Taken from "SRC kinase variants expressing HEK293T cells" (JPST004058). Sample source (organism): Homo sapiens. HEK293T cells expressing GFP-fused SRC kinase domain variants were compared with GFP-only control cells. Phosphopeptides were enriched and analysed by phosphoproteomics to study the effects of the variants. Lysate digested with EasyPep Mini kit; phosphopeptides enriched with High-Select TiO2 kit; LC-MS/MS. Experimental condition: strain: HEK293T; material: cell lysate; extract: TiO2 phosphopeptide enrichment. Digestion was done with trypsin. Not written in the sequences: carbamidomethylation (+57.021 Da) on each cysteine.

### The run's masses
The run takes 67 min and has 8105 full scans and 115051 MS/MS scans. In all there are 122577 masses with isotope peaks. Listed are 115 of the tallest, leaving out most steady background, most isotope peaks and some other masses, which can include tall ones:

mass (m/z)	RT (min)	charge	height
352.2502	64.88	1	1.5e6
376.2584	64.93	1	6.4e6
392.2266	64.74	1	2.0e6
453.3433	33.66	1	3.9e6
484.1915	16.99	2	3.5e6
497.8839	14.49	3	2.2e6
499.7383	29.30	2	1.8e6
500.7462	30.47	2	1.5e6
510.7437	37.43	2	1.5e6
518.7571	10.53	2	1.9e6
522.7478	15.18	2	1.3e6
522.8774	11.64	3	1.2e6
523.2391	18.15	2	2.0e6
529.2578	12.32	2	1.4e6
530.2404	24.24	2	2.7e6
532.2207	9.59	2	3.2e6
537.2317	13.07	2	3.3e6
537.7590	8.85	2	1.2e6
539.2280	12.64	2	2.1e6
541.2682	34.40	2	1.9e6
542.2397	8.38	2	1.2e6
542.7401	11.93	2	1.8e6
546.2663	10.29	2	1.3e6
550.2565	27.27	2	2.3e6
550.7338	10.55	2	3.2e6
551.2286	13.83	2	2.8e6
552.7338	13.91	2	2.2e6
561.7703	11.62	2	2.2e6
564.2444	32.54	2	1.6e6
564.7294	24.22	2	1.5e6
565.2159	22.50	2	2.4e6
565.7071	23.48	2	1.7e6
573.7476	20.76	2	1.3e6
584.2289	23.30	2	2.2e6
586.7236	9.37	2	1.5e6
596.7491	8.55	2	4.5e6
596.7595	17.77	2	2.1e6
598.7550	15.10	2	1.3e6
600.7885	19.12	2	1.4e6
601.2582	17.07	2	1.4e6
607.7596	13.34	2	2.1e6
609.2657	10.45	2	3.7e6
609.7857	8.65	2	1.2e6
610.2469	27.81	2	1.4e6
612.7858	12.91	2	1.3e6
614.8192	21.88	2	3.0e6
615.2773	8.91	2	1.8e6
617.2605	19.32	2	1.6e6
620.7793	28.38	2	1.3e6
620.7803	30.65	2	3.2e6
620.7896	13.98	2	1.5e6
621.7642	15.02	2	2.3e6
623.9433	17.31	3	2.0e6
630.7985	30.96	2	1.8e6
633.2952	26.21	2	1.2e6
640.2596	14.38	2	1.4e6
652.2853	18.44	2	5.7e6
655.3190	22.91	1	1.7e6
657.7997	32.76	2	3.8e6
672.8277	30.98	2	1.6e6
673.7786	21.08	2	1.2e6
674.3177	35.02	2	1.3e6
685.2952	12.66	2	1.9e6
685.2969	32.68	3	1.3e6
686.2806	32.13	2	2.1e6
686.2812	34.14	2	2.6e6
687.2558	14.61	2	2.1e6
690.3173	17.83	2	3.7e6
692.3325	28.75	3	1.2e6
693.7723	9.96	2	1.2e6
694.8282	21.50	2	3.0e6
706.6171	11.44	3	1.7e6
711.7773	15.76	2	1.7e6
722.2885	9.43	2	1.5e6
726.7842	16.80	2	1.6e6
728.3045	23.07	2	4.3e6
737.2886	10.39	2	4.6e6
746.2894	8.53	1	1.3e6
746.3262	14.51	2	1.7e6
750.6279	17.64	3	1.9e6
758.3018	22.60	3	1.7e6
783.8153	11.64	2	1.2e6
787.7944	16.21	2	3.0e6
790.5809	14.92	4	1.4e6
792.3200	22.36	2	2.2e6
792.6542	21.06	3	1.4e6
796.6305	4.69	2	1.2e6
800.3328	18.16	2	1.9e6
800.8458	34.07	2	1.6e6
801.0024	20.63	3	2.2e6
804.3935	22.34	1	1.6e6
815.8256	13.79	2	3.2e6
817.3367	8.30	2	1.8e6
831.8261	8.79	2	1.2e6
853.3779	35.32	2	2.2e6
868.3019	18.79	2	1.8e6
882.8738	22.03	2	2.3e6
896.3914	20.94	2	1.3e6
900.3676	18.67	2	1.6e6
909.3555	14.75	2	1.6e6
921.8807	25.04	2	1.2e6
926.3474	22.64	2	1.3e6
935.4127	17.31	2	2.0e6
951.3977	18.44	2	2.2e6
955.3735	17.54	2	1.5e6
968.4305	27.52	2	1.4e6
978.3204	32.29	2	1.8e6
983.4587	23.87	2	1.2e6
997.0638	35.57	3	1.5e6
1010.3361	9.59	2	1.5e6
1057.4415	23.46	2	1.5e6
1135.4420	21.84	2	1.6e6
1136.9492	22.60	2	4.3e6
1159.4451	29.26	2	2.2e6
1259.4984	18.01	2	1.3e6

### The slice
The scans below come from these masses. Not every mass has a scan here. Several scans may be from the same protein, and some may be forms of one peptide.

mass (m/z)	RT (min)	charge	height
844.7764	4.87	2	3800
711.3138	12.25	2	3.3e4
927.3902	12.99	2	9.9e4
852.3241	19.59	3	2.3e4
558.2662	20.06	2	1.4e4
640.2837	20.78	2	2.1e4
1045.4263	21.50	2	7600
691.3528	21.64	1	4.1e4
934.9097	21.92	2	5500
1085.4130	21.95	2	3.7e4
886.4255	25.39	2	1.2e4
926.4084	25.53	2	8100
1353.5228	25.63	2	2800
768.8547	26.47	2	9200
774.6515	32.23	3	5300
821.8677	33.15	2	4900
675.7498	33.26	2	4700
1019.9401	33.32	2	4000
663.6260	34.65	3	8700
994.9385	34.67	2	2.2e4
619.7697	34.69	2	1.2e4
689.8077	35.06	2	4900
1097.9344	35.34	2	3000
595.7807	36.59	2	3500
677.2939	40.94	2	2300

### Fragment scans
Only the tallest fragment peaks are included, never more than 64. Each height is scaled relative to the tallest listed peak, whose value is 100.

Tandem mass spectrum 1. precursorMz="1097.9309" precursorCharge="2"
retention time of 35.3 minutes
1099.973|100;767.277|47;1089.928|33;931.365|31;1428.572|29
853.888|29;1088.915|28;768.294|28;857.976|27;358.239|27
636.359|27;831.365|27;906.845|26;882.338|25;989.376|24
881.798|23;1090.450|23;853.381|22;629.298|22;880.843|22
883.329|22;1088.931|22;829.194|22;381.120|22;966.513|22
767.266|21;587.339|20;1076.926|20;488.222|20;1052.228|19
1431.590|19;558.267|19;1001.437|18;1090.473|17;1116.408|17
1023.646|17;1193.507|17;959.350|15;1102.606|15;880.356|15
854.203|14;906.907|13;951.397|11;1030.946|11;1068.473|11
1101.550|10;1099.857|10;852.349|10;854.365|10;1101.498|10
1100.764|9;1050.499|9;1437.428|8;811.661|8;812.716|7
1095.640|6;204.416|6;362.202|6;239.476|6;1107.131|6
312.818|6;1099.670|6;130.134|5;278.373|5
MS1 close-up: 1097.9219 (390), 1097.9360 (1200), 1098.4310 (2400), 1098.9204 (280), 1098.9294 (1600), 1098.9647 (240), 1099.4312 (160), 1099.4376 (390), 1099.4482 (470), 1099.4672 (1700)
Interpretation: AFTHTAQY[+79.9663]DEAISDY[+79.9663]FR (fairly high)
Protein: Bifunctional purine biosynthesis protein ATIC (ATIC, P31939)
Fragment ions: 558.27 b5 | 629.30 b6 | 767.28 y5 | 880.36 y6 | 951.40 y7 | 1088.93 parent-H2O++ | 1428.57 b12

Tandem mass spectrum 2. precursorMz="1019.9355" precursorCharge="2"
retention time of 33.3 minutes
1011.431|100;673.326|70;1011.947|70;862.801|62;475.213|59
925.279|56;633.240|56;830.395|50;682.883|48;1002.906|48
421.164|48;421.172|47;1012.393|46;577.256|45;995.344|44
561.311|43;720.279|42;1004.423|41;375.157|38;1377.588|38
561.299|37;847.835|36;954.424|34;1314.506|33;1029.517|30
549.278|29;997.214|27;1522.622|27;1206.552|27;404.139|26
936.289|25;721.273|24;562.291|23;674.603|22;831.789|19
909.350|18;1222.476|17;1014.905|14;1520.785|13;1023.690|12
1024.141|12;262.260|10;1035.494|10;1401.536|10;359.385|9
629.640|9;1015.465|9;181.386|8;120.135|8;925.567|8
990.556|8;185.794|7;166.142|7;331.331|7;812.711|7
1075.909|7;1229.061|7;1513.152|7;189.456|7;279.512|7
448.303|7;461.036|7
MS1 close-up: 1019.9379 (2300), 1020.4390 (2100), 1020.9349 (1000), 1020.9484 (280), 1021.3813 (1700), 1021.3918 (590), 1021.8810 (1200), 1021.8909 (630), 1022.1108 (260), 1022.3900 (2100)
Interpretation: QYEVGLQNLCNSY[+79.9663]QSR (medium) or QYEVGLQNLCNSYQS[+79.9663]R (very low)
Too few site-determining ions to place the modification firmly.
Protein: ATPase MORC2 (MORC2, Q9Y6X9)
Fragment ions for the first candidate: 404.14 b3-NH3 | 421.17 b3 | 577.26 b5 | 633.24 y4 | 673.33 b6-NH3 | 720.28 y5 | 1011.43 parent-NH3++

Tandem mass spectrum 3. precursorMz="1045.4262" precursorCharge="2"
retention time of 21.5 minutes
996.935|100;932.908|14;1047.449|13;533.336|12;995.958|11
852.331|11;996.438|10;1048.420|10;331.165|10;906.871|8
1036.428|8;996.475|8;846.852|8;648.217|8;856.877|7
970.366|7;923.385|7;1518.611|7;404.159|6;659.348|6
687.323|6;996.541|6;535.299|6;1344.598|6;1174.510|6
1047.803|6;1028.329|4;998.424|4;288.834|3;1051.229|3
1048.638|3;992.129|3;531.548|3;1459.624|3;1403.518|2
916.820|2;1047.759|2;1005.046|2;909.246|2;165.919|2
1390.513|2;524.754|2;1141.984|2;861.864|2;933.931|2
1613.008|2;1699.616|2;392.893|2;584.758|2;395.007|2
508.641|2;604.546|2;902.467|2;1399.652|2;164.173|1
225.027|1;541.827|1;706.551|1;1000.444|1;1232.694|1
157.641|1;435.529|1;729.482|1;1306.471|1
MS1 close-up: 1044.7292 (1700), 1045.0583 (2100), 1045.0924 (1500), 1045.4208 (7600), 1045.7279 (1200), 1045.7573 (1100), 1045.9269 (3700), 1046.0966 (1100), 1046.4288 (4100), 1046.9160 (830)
Interpretation: KDSNELSDSAGEEDS[+79.9663]ADLK (low) or KDSNELSDS[+79.9663]AGEEDSADLK (very low)
Too few site-determining ions to place the modification firmly.
Protein: ATPase MORC2 (MORC2, Q9Y6X9), if the peptide is right
Fragment ions for the first candidate: 331.17 b3 | 687.32 b6 | 923.39 b18-H3PO4++ | 996.44 parent-H3PO4++ | 1036.43 parent-H2O++ | 1047.45 b10 | 1403.52 y13

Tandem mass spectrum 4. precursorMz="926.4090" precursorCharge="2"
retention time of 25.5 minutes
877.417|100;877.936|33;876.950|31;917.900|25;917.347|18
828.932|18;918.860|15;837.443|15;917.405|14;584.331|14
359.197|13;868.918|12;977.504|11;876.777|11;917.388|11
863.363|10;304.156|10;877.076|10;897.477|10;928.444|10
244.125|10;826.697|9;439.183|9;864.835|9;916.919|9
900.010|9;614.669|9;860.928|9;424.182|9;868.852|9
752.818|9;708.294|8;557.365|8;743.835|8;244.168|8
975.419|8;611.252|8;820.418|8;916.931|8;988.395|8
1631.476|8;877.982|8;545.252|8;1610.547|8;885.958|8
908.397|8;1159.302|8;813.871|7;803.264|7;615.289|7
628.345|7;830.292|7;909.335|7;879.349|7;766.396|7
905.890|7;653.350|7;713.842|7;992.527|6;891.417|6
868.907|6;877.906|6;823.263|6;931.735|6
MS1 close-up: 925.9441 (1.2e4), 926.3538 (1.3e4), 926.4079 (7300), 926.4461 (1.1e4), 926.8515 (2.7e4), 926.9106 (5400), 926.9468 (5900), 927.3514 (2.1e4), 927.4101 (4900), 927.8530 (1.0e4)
Interpretation: none found

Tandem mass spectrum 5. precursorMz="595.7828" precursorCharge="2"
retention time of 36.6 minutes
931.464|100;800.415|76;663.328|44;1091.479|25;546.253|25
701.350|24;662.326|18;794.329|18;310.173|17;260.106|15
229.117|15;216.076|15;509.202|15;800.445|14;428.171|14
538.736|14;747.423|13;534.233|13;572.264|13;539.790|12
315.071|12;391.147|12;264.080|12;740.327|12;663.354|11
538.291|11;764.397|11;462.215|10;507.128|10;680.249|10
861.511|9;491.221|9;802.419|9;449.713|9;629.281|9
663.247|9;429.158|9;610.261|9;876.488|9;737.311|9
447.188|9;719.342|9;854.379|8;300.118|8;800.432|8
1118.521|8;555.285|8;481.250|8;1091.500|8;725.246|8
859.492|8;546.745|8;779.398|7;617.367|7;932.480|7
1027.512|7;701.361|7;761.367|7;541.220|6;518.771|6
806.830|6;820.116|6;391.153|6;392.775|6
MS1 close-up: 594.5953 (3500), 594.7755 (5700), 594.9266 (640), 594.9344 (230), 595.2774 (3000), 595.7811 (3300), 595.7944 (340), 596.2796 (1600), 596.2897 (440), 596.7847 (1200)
Interpretation: VCMVYDLYK (high)
Protein: Bifunctional purine biosynthesis protein ATIC (ATIC, P31939)
Fragment ions: 260.11 b2 | 310.17 y2 | 391.15 b3 | 538.29 y4 | 546.25 y8++ | 701.35 y5 | 800.42 y6 | 931.46 y7 | 1091.50 y8

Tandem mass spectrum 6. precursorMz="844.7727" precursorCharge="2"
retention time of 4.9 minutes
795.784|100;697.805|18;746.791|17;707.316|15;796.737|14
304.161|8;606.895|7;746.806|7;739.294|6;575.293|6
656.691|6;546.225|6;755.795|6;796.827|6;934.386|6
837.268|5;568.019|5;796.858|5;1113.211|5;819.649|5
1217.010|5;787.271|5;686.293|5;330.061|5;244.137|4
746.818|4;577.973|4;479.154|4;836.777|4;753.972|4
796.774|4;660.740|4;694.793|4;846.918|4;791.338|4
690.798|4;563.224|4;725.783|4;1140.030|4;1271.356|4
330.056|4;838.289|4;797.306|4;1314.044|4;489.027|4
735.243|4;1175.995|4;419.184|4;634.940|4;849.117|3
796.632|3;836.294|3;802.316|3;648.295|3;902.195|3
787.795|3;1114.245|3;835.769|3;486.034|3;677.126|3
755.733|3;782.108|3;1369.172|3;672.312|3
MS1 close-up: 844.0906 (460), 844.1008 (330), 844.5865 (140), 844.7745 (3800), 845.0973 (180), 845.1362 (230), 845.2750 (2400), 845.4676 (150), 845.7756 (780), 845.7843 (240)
Interpretation: RS[+79.9663]PS[+79.9663]S[+79.9663]EDDRDER (very low)
Protein: Katanin p80 WD40 repeat-containing subunit B1 (KATNB1, Q9BVA0), if the peptide is right
Fragment ions: 304.16 y2 | 419.18 y3 | 575.29 y4 | 672.31 y5-H2O | 795.78 parent-H3PO4++ | 835.77 parent-H2O++ | 934.39 y7 | 1114.25 b8

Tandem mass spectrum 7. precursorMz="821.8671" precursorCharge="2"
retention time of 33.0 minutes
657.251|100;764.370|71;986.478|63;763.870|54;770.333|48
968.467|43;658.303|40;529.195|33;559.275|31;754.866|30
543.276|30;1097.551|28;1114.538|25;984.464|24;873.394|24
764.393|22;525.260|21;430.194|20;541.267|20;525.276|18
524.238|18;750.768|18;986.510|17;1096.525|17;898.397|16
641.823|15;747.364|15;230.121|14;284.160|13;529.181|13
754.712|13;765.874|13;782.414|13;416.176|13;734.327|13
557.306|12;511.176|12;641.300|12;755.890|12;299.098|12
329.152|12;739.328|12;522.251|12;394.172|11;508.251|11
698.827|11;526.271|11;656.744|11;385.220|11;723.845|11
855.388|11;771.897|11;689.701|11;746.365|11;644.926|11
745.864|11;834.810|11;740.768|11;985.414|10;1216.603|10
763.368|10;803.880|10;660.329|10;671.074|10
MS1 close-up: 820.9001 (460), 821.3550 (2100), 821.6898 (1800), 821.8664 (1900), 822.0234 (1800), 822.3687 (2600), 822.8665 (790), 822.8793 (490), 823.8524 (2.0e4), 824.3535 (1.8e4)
Interpretation: EAQTLDSQIQETS[+79.9663]I (fairly high) or EAQTLDSQIQET[+79.9663]SI (very low)
Too few site-determining ions to place the modification firmly.
Protein: Microtubule-associated protein 4 (MAP4, P27816)
Fragment ions for the first candidate: 299.10 y2 | 430.19 b4 | 511.18 y4-H2O | 525.26 b5-H2O | 529.20 y4 | 543.28 b5 | 559.28 y5-H3PO4 | 657.25 y5 | 658.30 b6 | 770.33 y6 | 855.39 b8-H2O | 873.39 b8 | 898.40 y7 | 968.47 b9-H2O | 985.41 y8 | 986.48 b9 | 1096.53 b10-H2O | 1114.54 b10 | 1216.60 y11-H3PO4

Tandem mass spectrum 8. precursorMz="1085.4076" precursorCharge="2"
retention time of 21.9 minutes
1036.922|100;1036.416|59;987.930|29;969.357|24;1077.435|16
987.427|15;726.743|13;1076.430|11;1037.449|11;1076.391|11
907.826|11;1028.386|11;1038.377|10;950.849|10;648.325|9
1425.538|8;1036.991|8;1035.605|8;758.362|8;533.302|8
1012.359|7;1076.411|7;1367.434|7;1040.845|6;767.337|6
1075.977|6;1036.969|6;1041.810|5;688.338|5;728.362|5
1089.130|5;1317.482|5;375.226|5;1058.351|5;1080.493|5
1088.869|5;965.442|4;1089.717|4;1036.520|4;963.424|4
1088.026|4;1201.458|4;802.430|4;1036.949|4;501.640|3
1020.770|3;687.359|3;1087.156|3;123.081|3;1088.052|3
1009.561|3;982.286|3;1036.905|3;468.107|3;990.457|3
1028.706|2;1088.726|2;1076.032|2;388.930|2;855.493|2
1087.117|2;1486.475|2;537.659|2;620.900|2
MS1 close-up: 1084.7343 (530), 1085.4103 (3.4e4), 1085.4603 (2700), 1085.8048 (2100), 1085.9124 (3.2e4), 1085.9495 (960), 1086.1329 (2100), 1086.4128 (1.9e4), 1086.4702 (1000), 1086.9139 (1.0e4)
Interpretation: KDS[+79.9663]NELSDS[+79.9663]AGEEDSADLK (low) or KDSNELS[+79.9663]DS[+79.9663]AGEEDSADLK (very low)
Too few site-determining ions to place the modification firmly.
Protein: ATPase MORC2 (MORC2, Q9Y6X9)
Fragment ions for the first candidate: 375.23 y3 | 533.30 y5 | 648.33 y6 | 963.42 y9 | 969.36 b8 | 1012.36 b18++ | 1036.42 parent-H3PO4++ | 1036.92 parent-H3PO4++ isotope | 1038.38 b9-H3PO4 | 1076.41 parent-H2O++ | 1201.46 y11

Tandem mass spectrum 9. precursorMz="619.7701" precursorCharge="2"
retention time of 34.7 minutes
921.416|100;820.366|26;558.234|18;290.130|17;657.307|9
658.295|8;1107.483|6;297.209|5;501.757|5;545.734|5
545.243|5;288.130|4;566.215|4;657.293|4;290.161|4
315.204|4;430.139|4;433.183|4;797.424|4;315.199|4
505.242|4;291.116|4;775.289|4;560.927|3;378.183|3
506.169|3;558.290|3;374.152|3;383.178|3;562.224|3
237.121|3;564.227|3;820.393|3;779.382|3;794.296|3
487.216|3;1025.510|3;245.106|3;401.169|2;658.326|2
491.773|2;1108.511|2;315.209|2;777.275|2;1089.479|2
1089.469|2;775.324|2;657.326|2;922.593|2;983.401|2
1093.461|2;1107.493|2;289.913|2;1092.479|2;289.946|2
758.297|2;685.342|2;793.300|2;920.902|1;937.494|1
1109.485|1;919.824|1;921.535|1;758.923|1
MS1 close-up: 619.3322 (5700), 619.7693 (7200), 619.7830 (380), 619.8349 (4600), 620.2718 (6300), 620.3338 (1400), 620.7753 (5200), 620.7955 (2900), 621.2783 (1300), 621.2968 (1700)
Interpretation: MWTYVY[+79.9663]PAK (high)
Protein: Zinc finger protein 609 (ZNF609, O15014)
Fragment ions: 290.13 a2 | 315.20 y3 | 401.17 b3-H2O | 506.17 internal YVY[+79.9663] | 545.24 y8-H2O++ | 545.73 y8-NH3++ | 558.23 y4 | 564.23 b4-H2O | 657.31 y5 | 820.37 y6 | 921.42 y7 | 1089.48 y8-H2O | 1107.49 y8

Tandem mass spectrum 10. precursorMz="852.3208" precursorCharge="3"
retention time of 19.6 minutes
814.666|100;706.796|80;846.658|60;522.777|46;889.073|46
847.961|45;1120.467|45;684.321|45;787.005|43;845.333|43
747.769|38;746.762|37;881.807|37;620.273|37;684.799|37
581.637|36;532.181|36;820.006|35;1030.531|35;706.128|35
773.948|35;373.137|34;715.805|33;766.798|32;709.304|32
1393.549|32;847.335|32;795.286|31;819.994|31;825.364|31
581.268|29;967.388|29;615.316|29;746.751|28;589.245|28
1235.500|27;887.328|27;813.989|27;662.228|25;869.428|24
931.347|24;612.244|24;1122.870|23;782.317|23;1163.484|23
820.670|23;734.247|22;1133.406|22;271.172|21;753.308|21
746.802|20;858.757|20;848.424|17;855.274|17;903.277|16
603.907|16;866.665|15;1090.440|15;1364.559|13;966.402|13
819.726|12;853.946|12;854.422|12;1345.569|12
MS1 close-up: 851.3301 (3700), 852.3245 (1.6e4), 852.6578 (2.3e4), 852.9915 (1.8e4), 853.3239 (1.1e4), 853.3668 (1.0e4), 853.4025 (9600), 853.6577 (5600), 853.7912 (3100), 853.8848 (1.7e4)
Interpretation: RTEARS[+79.9663]S[+79.9663]DEENGPPSS[+79.9663]PDLDR (very low) or RT[+79.9663]EARS[+79.9663]SDEENGPPSS[+79.9663]PDLDR (very low) or RT[+79.9663]EARSS[+79.9663]DEENGPPSS[+79.9663]PDLDR (very low)
Too few site-determining ions to place the modification firmly.
Protein: Proline-rich AKT1 substrate 1 (AKT1S1, Q96B36), if the peptide is right
Fragment ions for the first candidate: 373.14 internal EEN | 532.18 b8++ | 612.24 b10-H3PO4++ | 615.32 y5 | 684.32 y6-H3PO4 | 746.76 b12++ | 746.80 y13++ | 782.32 y6 | 795.29 b13++ | 846.66 parent-NH3+++ | 887.33 b15++ | 966.40 y8 | 1120.47 y10 | 1133.41 b19++ | 1345.57 y12-H2O

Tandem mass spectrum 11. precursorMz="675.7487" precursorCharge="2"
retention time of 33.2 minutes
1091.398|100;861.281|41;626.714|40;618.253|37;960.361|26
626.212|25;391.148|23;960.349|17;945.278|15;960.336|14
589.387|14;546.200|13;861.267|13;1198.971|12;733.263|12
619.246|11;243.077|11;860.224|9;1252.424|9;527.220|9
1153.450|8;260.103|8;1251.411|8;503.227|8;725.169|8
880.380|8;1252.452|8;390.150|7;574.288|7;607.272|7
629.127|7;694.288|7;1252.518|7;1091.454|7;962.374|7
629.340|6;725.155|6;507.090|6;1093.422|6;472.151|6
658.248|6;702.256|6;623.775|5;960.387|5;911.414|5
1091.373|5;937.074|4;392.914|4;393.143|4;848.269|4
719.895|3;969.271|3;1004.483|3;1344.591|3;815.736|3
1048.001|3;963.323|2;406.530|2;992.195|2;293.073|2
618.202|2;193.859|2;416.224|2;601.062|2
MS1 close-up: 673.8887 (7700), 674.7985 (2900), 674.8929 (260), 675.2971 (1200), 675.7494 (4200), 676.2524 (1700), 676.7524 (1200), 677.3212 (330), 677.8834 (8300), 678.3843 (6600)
Against scan 5, the neutral mass is about 159.93 Da heavier. Shared peaks include that scan's b2 and b3. Moved by the same mass, divided by the ion's charge: that scan's y5 to 861.28, y6 to 960.35, y7 to 1091.40, y8 to 1251.41, y8++ to 626.21.
Interpretation: VCMVY[+79.9663]DLY[+79.9663]K (high)
Protein: Bifunctional purine biosynthesis protein ATIC (ATIC, P31939)
Fragment ions: 260.10 b2 | 391.15 b3 | 503.23 y3 | 546.20 y7++ | 618.25 y4 | 626.21 y8++ | 848.27 b6 | 861.28 y5 | 960.35 y6 | 1091.40 y7 | 1251.41 y8 | 1252.42 y8 isotope

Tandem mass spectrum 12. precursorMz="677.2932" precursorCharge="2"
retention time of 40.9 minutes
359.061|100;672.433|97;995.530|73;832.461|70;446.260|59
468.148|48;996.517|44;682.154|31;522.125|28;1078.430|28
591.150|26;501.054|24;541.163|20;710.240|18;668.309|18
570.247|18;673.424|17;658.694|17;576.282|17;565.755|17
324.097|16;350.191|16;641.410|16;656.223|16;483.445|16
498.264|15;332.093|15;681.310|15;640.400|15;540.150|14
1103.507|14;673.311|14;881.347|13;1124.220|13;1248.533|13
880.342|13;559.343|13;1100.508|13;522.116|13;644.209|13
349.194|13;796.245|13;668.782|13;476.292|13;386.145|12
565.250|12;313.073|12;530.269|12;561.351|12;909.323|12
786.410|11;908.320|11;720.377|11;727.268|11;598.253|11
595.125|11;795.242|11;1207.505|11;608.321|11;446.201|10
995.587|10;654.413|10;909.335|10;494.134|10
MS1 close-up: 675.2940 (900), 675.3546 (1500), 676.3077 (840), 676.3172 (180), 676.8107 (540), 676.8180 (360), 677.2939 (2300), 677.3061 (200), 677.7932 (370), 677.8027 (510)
Interpretation: DY[+79.9663]YCILGIEK (high)
Protein: DnaJ homolog subfamily B member 4 (DNAJB4, Q9UDY4)
Fragment ions: 359.06 b2 | 446.26 y4 | 494.13 a3 | 498.26 y8++ | 522.13 b3 | 559.34 y5 | 654.41 y6-H2O | 668.78 parent-NH3++ | 672.43 y6 | 682.15 b4 | 795.24 b5 | 832.46 y7 | 908.32 b6 | 909.32 b6 isotope | 995.53 y8 | 1078.43 b8

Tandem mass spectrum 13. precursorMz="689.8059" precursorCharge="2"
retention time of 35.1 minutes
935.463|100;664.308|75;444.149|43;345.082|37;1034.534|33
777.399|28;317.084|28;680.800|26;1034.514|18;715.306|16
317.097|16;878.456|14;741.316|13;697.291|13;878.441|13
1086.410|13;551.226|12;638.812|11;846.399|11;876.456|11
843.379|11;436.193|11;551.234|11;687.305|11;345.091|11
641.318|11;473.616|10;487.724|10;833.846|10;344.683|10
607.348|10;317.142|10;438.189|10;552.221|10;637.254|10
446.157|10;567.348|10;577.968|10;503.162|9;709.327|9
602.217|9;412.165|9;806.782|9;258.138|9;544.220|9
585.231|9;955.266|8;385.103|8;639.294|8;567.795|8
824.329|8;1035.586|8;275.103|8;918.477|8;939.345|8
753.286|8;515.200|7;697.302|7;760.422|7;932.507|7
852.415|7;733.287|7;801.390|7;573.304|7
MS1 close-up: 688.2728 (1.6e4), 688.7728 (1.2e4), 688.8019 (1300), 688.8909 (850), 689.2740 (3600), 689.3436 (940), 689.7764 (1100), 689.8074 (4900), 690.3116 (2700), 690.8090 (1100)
Interpretation: TY[+79.9663]VGTLLDCTR (high)
Protein: Zinc finger protein 609 (ZNF609, O15014)
Fragment ions: 317.08 a2 | 345.08 b2 | 436.19 y3 | 444.15 b3 | 551.23 y4 | 602.22 b5 | 639.29 y10++ | 664.31 y5 | 680.80 parent-H2O++ | 697.29 b6-H2O | 715.31 b6 | 777.40 y6 | 878.44 y7 | 935.46 y8 | 1034.53 y9

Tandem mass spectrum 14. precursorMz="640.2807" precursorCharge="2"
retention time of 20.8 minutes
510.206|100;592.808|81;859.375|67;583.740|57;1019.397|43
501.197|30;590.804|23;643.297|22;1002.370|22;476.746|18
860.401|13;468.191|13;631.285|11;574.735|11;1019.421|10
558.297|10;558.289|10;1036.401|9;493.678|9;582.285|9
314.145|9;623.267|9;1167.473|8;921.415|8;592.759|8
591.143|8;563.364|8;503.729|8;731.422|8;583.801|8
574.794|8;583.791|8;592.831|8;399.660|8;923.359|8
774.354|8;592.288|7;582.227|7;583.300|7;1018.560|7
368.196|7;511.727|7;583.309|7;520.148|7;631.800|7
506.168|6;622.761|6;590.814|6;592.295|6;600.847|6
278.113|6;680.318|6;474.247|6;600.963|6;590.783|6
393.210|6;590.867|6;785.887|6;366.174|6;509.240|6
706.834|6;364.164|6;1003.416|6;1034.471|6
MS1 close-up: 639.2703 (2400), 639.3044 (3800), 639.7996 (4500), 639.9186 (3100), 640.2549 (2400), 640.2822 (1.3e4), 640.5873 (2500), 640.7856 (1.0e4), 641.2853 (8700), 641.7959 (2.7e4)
Interpretation: LFCSEY[+79.9663]RPK (high)
Protein: High mobility group protein B1 (HMGB1, P09429) (or a close relative)
Fragment ions: 501.20 y7-H2O++ | 510.21 y7++ | 574.74 y8-H2O++ | 583.74 y8++ | 631.29 parent-H2O++ | 643.30 y4 | 859.38 y6 | 1002.37 y7-NH3 | 1019.40 y7 | 1036.40 b7

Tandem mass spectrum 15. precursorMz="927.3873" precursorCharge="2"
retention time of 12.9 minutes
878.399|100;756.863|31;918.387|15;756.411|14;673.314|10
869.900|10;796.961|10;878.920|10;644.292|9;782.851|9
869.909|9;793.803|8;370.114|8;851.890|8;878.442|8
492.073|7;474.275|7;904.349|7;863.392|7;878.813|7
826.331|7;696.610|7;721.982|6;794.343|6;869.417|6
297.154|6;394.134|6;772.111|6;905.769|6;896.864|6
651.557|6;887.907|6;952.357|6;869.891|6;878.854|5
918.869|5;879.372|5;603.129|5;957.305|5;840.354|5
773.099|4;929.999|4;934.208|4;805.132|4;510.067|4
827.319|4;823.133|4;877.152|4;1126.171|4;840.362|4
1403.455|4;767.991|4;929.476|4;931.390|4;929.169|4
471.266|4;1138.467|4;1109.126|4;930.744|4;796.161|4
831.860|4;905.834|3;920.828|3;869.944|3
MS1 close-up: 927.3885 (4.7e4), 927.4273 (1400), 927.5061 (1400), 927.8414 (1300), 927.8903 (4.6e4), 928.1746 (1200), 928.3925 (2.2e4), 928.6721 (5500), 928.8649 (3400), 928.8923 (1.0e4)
Interpretation: SSS[+79.9663]PAGETEGDREPQAR (low)
Protein: Death-inducer obliterator 1 (DIDO1, Q9BTC0), if the peptide is right
Fragment ions: 297.15 internal PQA | 471.27 y4 | 644.29 y11++ | 756.41 y6 | 756.86 y14++ | 840.35 y15++ | 878.40 parent-H3PO4++ | 918.39 parent-H2O++ | 918.87 parent-NH3++

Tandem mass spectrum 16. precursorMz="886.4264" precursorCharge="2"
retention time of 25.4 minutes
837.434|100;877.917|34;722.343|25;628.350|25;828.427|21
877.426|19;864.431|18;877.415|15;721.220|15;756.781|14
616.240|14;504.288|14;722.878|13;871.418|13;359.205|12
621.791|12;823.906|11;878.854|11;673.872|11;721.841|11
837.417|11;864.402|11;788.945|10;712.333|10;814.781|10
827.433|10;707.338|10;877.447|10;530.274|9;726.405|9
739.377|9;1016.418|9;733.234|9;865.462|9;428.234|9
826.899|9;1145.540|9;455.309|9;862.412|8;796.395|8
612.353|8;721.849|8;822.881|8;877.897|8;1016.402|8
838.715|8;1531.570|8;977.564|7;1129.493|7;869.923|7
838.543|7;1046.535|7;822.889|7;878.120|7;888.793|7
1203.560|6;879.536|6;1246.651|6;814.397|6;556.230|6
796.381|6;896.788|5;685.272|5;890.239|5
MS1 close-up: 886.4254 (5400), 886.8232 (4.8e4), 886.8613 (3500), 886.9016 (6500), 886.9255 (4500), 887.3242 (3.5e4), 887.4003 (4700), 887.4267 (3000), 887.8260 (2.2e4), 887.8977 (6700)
Interpretation: KTES[+79.9663]PIKLS[+79.9663]PATPSR (fairly high)
Protein: ATPase MORC2 (MORC2, Q9Y6X9)
Fragment ions: 359.21 y3 | 628.35 y6 | 707.34 b12++ | 722.88 y13-H3PO4++ | 837.43 parent-H3PO4++ | 864.43 b7 | 877.42 parent-H2O++ | 877.92 parent-NH3++ | 879.54 b8-H3PO4 | 1046.54 b9-H3PO4 | 1246.65 y11

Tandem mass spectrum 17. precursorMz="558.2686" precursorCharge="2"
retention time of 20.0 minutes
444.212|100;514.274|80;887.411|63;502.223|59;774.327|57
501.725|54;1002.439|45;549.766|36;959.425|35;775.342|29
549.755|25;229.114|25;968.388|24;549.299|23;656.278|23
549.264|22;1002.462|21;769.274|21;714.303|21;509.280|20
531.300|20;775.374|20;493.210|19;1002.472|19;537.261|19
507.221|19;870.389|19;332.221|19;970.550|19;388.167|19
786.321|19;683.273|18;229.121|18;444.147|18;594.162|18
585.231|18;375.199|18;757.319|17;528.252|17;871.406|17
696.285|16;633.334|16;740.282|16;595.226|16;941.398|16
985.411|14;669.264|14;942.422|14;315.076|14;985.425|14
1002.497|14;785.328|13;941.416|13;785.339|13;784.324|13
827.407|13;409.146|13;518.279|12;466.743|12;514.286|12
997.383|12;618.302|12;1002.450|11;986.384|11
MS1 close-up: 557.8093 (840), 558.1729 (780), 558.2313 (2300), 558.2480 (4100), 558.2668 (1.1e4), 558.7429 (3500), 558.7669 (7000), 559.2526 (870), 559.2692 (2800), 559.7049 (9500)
Interpretation: IDIY[+79.9663]AERR (high)
Protein: ATPase MORC2 (MORC2, Q9Y6X9)
Fragment ions: 229.12 b2 | 315.08 internal Y[+79.9663]A | 444.21 y6++ | 493.21 y7-NH3++ | 501.73 y7++ | 502.22 y7++ isotope | 509.28 parent-H3PO4++ | 514.27 y4-NH3 | 531.30 y4 | 549.26 parent-H2O++ | 549.76 parent-NH3++ | 585.23 b4 | 656.28 b5 | 774.33 y5 | 870.39 y6-NH3 | 887.41 y6 | 941.42 b7 | 942.42 b7 isotope | 985.41 y7-NH3 | 1002.44 y7

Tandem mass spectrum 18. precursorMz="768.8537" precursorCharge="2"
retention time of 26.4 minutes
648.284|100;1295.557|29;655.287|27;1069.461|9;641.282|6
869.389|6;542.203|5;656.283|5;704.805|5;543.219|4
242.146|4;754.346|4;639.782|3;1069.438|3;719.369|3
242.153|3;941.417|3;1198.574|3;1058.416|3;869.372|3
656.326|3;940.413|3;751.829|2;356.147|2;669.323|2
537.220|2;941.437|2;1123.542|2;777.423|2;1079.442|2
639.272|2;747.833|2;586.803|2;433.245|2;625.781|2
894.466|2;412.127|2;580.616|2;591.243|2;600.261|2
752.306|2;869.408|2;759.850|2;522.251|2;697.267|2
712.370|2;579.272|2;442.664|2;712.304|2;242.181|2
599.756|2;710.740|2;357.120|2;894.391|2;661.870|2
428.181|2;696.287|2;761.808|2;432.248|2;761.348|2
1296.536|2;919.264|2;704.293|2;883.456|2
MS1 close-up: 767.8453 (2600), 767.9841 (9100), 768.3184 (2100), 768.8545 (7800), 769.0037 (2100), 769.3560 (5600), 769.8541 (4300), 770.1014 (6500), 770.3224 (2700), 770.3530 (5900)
Interpretation: LQPEEADVPAY[+79.9663]PK (high)
Protein: Death-inducer obliterator 1 (DIDO1, Q9BTC0)
Fragment ions: 242.15 b2 | 356.15 internal PEE | 412.13 internal PAY[+79.9663] | 579.27 b5-H2O | 591.24 y10-NH3++ | 599.76 y10++ | 600.26 y10++ isotope | 639.27 y11-H2O++ | 641.28 internal PEEADV | 648.28 y11++ | 655.29 y5 | 712.30 y12++ | 754.35 y6 | 759.85 parent-H2O++ | 869.39 y7 | 940.41 y8 | 941.42 y8 isotope | 1069.46 y9 | 1295.56 y11

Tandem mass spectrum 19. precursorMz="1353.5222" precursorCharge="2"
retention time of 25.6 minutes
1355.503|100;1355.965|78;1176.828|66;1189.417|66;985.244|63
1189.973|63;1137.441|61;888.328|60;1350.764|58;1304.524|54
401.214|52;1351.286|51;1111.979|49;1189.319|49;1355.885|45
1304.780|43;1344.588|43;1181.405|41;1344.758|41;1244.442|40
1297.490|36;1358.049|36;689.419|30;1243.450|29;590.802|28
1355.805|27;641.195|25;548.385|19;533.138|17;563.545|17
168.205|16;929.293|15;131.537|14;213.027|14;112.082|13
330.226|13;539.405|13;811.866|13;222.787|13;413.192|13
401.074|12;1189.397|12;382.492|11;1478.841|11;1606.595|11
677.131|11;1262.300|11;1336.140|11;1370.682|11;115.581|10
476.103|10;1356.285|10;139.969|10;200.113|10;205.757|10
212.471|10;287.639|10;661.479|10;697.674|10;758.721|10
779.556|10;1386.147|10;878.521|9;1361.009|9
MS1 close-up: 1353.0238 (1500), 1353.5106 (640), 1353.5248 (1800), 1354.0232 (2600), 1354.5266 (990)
Interpretation: ALEEEEDDRPYDPEEEY[+79.9663]DPER selected as M+1 (low)
Protein: Death-inducer obliterator 1 (DIDO1, Q9BTC0), if the peptide is right
Fragment ions: 401.21 y3 | 888.33 y6 | 1243.45 y9 | 1244.44 y9 isotope

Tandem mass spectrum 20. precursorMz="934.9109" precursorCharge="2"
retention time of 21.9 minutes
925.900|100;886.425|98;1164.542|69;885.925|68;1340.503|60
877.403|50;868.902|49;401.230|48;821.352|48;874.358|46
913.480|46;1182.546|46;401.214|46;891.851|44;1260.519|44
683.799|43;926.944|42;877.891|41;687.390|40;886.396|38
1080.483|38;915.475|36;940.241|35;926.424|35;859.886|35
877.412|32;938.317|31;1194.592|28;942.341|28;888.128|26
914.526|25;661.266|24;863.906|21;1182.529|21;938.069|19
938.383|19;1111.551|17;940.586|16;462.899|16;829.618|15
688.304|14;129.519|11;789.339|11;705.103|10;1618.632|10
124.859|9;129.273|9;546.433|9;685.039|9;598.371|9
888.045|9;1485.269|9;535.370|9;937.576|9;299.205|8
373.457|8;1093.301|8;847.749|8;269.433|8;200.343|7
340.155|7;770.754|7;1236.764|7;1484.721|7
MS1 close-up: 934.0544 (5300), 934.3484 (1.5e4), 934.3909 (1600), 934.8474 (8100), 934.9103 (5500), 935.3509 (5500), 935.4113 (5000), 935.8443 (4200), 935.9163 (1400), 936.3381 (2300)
Interpretation: DIQMAETS[+79.9663]PEGTKPER (fairly high)
Protein: ATPase MORC2 (MORC2, Q9Y6X9)
Fragment ions: 340.16 b3-NH3 | 401.21 y3 | 687.39 y6 | 688.30 b6 | 789.34 b7 | 868.90 y15-NH3++ | 877.40 y15++ | 885.93 parent-H3PO4++ | 886.43 parent-H3PO4++ isotope | 913.48 y8 | 925.90 parent-H2O++ | 938.32 b8-H2O | 1080.48 y9 | 1340.50 b12

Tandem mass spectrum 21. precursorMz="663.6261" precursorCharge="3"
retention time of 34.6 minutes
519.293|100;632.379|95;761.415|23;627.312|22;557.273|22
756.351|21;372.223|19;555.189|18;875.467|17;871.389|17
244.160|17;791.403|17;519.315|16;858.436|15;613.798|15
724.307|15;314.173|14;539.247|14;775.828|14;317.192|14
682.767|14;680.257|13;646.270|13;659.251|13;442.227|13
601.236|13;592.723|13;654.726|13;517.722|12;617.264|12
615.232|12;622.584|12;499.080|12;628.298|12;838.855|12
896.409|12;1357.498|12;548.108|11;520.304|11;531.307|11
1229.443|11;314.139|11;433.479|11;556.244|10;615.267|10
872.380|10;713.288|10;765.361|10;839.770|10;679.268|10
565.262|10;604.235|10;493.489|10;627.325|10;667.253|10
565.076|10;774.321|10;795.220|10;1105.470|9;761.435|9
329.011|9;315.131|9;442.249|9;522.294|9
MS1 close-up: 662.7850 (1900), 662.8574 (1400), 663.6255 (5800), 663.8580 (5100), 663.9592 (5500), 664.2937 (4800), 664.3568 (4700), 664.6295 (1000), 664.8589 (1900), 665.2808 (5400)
Interpretation: AEIQNAEDY[+79.9663]NEIFQPK (high)
Protein: Katanin p80 WD40 repeat-containing subunit B1 (KATNB1, Q9BVA0)
Fragment ions: 314.17 b3 | 315.13 internal NAE | 372.22 y3 | 442.23 b4 | 519.29 y4 | 539.25 b5-NH3 | 617.26 y9++ | 627.31 b6 | 632.38 y5 | 756.35 b7 | 761.42 y6 | 774.32 y12++ | 858.44 y7-NH3 | 871.39 b8 | 875.47 y7 | 1357.50 b11

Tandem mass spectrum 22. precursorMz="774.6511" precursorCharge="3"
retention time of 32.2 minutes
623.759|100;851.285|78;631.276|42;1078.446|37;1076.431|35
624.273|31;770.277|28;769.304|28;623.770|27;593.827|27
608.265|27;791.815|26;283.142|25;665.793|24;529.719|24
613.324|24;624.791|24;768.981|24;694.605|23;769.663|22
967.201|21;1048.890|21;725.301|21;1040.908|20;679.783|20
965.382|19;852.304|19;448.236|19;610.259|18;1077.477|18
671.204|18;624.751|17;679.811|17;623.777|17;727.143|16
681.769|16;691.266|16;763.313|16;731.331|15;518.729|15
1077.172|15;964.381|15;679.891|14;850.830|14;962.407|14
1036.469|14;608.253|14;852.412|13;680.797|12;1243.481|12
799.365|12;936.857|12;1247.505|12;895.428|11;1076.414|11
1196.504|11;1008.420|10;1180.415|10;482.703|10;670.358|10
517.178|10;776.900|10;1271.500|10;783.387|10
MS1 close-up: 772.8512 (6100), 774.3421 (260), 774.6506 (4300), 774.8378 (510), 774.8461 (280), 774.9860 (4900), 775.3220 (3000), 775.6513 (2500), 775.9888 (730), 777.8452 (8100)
Interpretation: PKPECEGYDPNALY[+79.9663]CICR (fairly high)
Protein: Death-inducer obliterator 1 (DIDO1, Q9BTC0)
Fragment ions: 448.24 y3 | 529.72 b9-H2O++ | 608.27 y4 | 623.76 y9++ | 679.78 b12++ | 768.98 parent-NH3+++ | 851.29 y5 | 964.38 y6 | 1048.89 y16++ | 1076.43 b9

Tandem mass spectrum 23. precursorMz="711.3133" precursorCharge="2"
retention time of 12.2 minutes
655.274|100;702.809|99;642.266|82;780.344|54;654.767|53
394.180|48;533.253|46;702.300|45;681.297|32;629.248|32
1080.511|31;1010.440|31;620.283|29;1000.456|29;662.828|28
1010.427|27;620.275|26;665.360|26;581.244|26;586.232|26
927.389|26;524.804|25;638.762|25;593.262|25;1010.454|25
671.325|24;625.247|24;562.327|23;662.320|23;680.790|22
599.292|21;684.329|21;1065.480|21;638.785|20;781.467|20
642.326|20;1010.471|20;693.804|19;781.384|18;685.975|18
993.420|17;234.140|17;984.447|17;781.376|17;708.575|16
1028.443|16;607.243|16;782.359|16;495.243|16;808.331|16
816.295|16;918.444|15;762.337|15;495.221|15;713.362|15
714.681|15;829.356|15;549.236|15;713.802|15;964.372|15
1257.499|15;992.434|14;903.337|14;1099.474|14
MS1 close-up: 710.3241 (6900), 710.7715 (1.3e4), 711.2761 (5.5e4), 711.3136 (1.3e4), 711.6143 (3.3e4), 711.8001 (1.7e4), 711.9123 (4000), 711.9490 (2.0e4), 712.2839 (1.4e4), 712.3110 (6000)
Interpretation: IY[+79.9663]ERPSTTCSK (high)
Protein: Katanin p80 WD40 repeat-containing subunit B1 (KATNB1, Q9BVA0)
Fragment ions: 234.14 y2 | 394.18 y3 | 495.22 y4 | 533.25 y9++ | 586.23 b9-NH3++ | 625.25 b4-NH3 | 629.25 b10-H2O++ | 642.27 b4 | 654.77 y10++ | 662.32 parent-H3PO4++ | 702.30 parent-H2O++ | 702.81 parent-NH3++ | 762.34 y7-H2O | 780.34 y7 | 808.33 b6-H2O | 918.44 y8-H2O | 927.39 b7 | 1010.44 b8-H2O | 1028.44 b8 | 1065.48 y9 | 1257.50 b10-H2O

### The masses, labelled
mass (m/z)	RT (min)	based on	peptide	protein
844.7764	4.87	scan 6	RS[+79.9663]PS[+79.9663]S[+79.9663]EDDRDER (only a guess)	KATNB1, if the peptide is right
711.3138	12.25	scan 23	IY[+79.9663]ERPSTTCSK	KATNB1
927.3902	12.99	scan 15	SSS[+79.9663]PAGETEGDREPQAR (uncertain)	DIDO1, if the peptide is right
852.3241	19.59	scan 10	RTEARS[+79.9663]S[+79.9663]DEENGPPSS[+79.9663]PDLDR (only a guess)	AKT1S1, if the peptide is right
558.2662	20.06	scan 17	IDIY[+79.9663]AERR	MORC2
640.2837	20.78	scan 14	LFCSEY[+79.9663]RPK	HMGB1 (or a close relative)
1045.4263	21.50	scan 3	KDSNELSDSAGEEDS[+79.9663]ADLK (uncertain)	MORC2, if the peptide is right
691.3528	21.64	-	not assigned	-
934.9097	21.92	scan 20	DIQMAETS[+79.9663]PEGTKPER	MORC2
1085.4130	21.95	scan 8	KDS[+79.9663]NELSDS[+79.9663]AGEEDSADLK (site uncertain)	MORC2
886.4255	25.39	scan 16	KTES[+79.9663]PIKLS[+79.9663]PATPSR	MORC2
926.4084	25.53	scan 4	not assigned	-
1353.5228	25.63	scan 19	ALEEEEDDRPYDPEEEY[+79.9663]DPER selected as M+1 (only a guess)	DIDO1, if the peptide is right
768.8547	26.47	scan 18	LQPEEADVPAY[+79.9663]PK	DIDO1
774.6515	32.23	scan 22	PKPECEGYDPNALY[+79.9663]CICR	DIDO1
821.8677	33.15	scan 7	EAQTLDSQIQETS[+79.9663]I (site uncertain)	MAP4
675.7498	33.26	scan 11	VCMVY[+79.9663]DLY[+79.9663]K	ATIC
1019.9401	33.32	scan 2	QYEVGLQNLCNSY[+79.9663]QSR (site uncertain)	MORC2
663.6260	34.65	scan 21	AEIQNAEDY[+79.9663]NEIFQPK	KATNB1
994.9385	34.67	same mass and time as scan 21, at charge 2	AEIQNAEDY[+79.9663]NEIFQPK	KATNB1
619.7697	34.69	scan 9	MWTYVY[+79.9663]PAK	ZNF609
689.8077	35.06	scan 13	TY[+79.9663]VGTLLDCTR	ZNF609
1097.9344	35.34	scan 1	AFTHTAQY[+79.9663]DEAISDY[+79.9663]FR	ATIC
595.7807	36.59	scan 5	VCMVYDLYK	ATIC
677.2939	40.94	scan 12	DY[+79.9663]YCILGIEK	DNAJB4

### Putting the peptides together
- Scans 1, 5 and 11: 2 peptides of Bifunctional purine biosynthesis protein ATIC (ATIC, P31939). These scans cover residues 178-194 and 286-294 of its 592 residues.
- Scans 2, 8, 16, 17 and 20: 5 peptides of ATPase MORC2 (MORC2, Q9Y6X9). These scans cover residues 48-55, 222-237, 722-736, 771-789 and 953-968 of its 1032 residues. Scan 3 may belong here too.
- Scans 9 and 13: 2 peptides of Zinc finger protein 609 (ZNF609, O15014). These scans cover residues 337-347 and 1140-1148 of its 1411 residues.
- Scans 18 and 22: 2 peptides of Death-inducer obliterator 1 (DIDO1, Q9BTC0). These scans cover residues 257-274 and 1218-1230 of its 2240 residues. Scans 15 and 19 may belong here too.
- Scans 21 and 23: 2 peptides of Katanin p80 WD40 repeat-containing subunit B1 (KATNB1, Q9BVA0). These scans cover residues 336-346 and 374-389 of its 655 residues. Scan 6 may belong here too.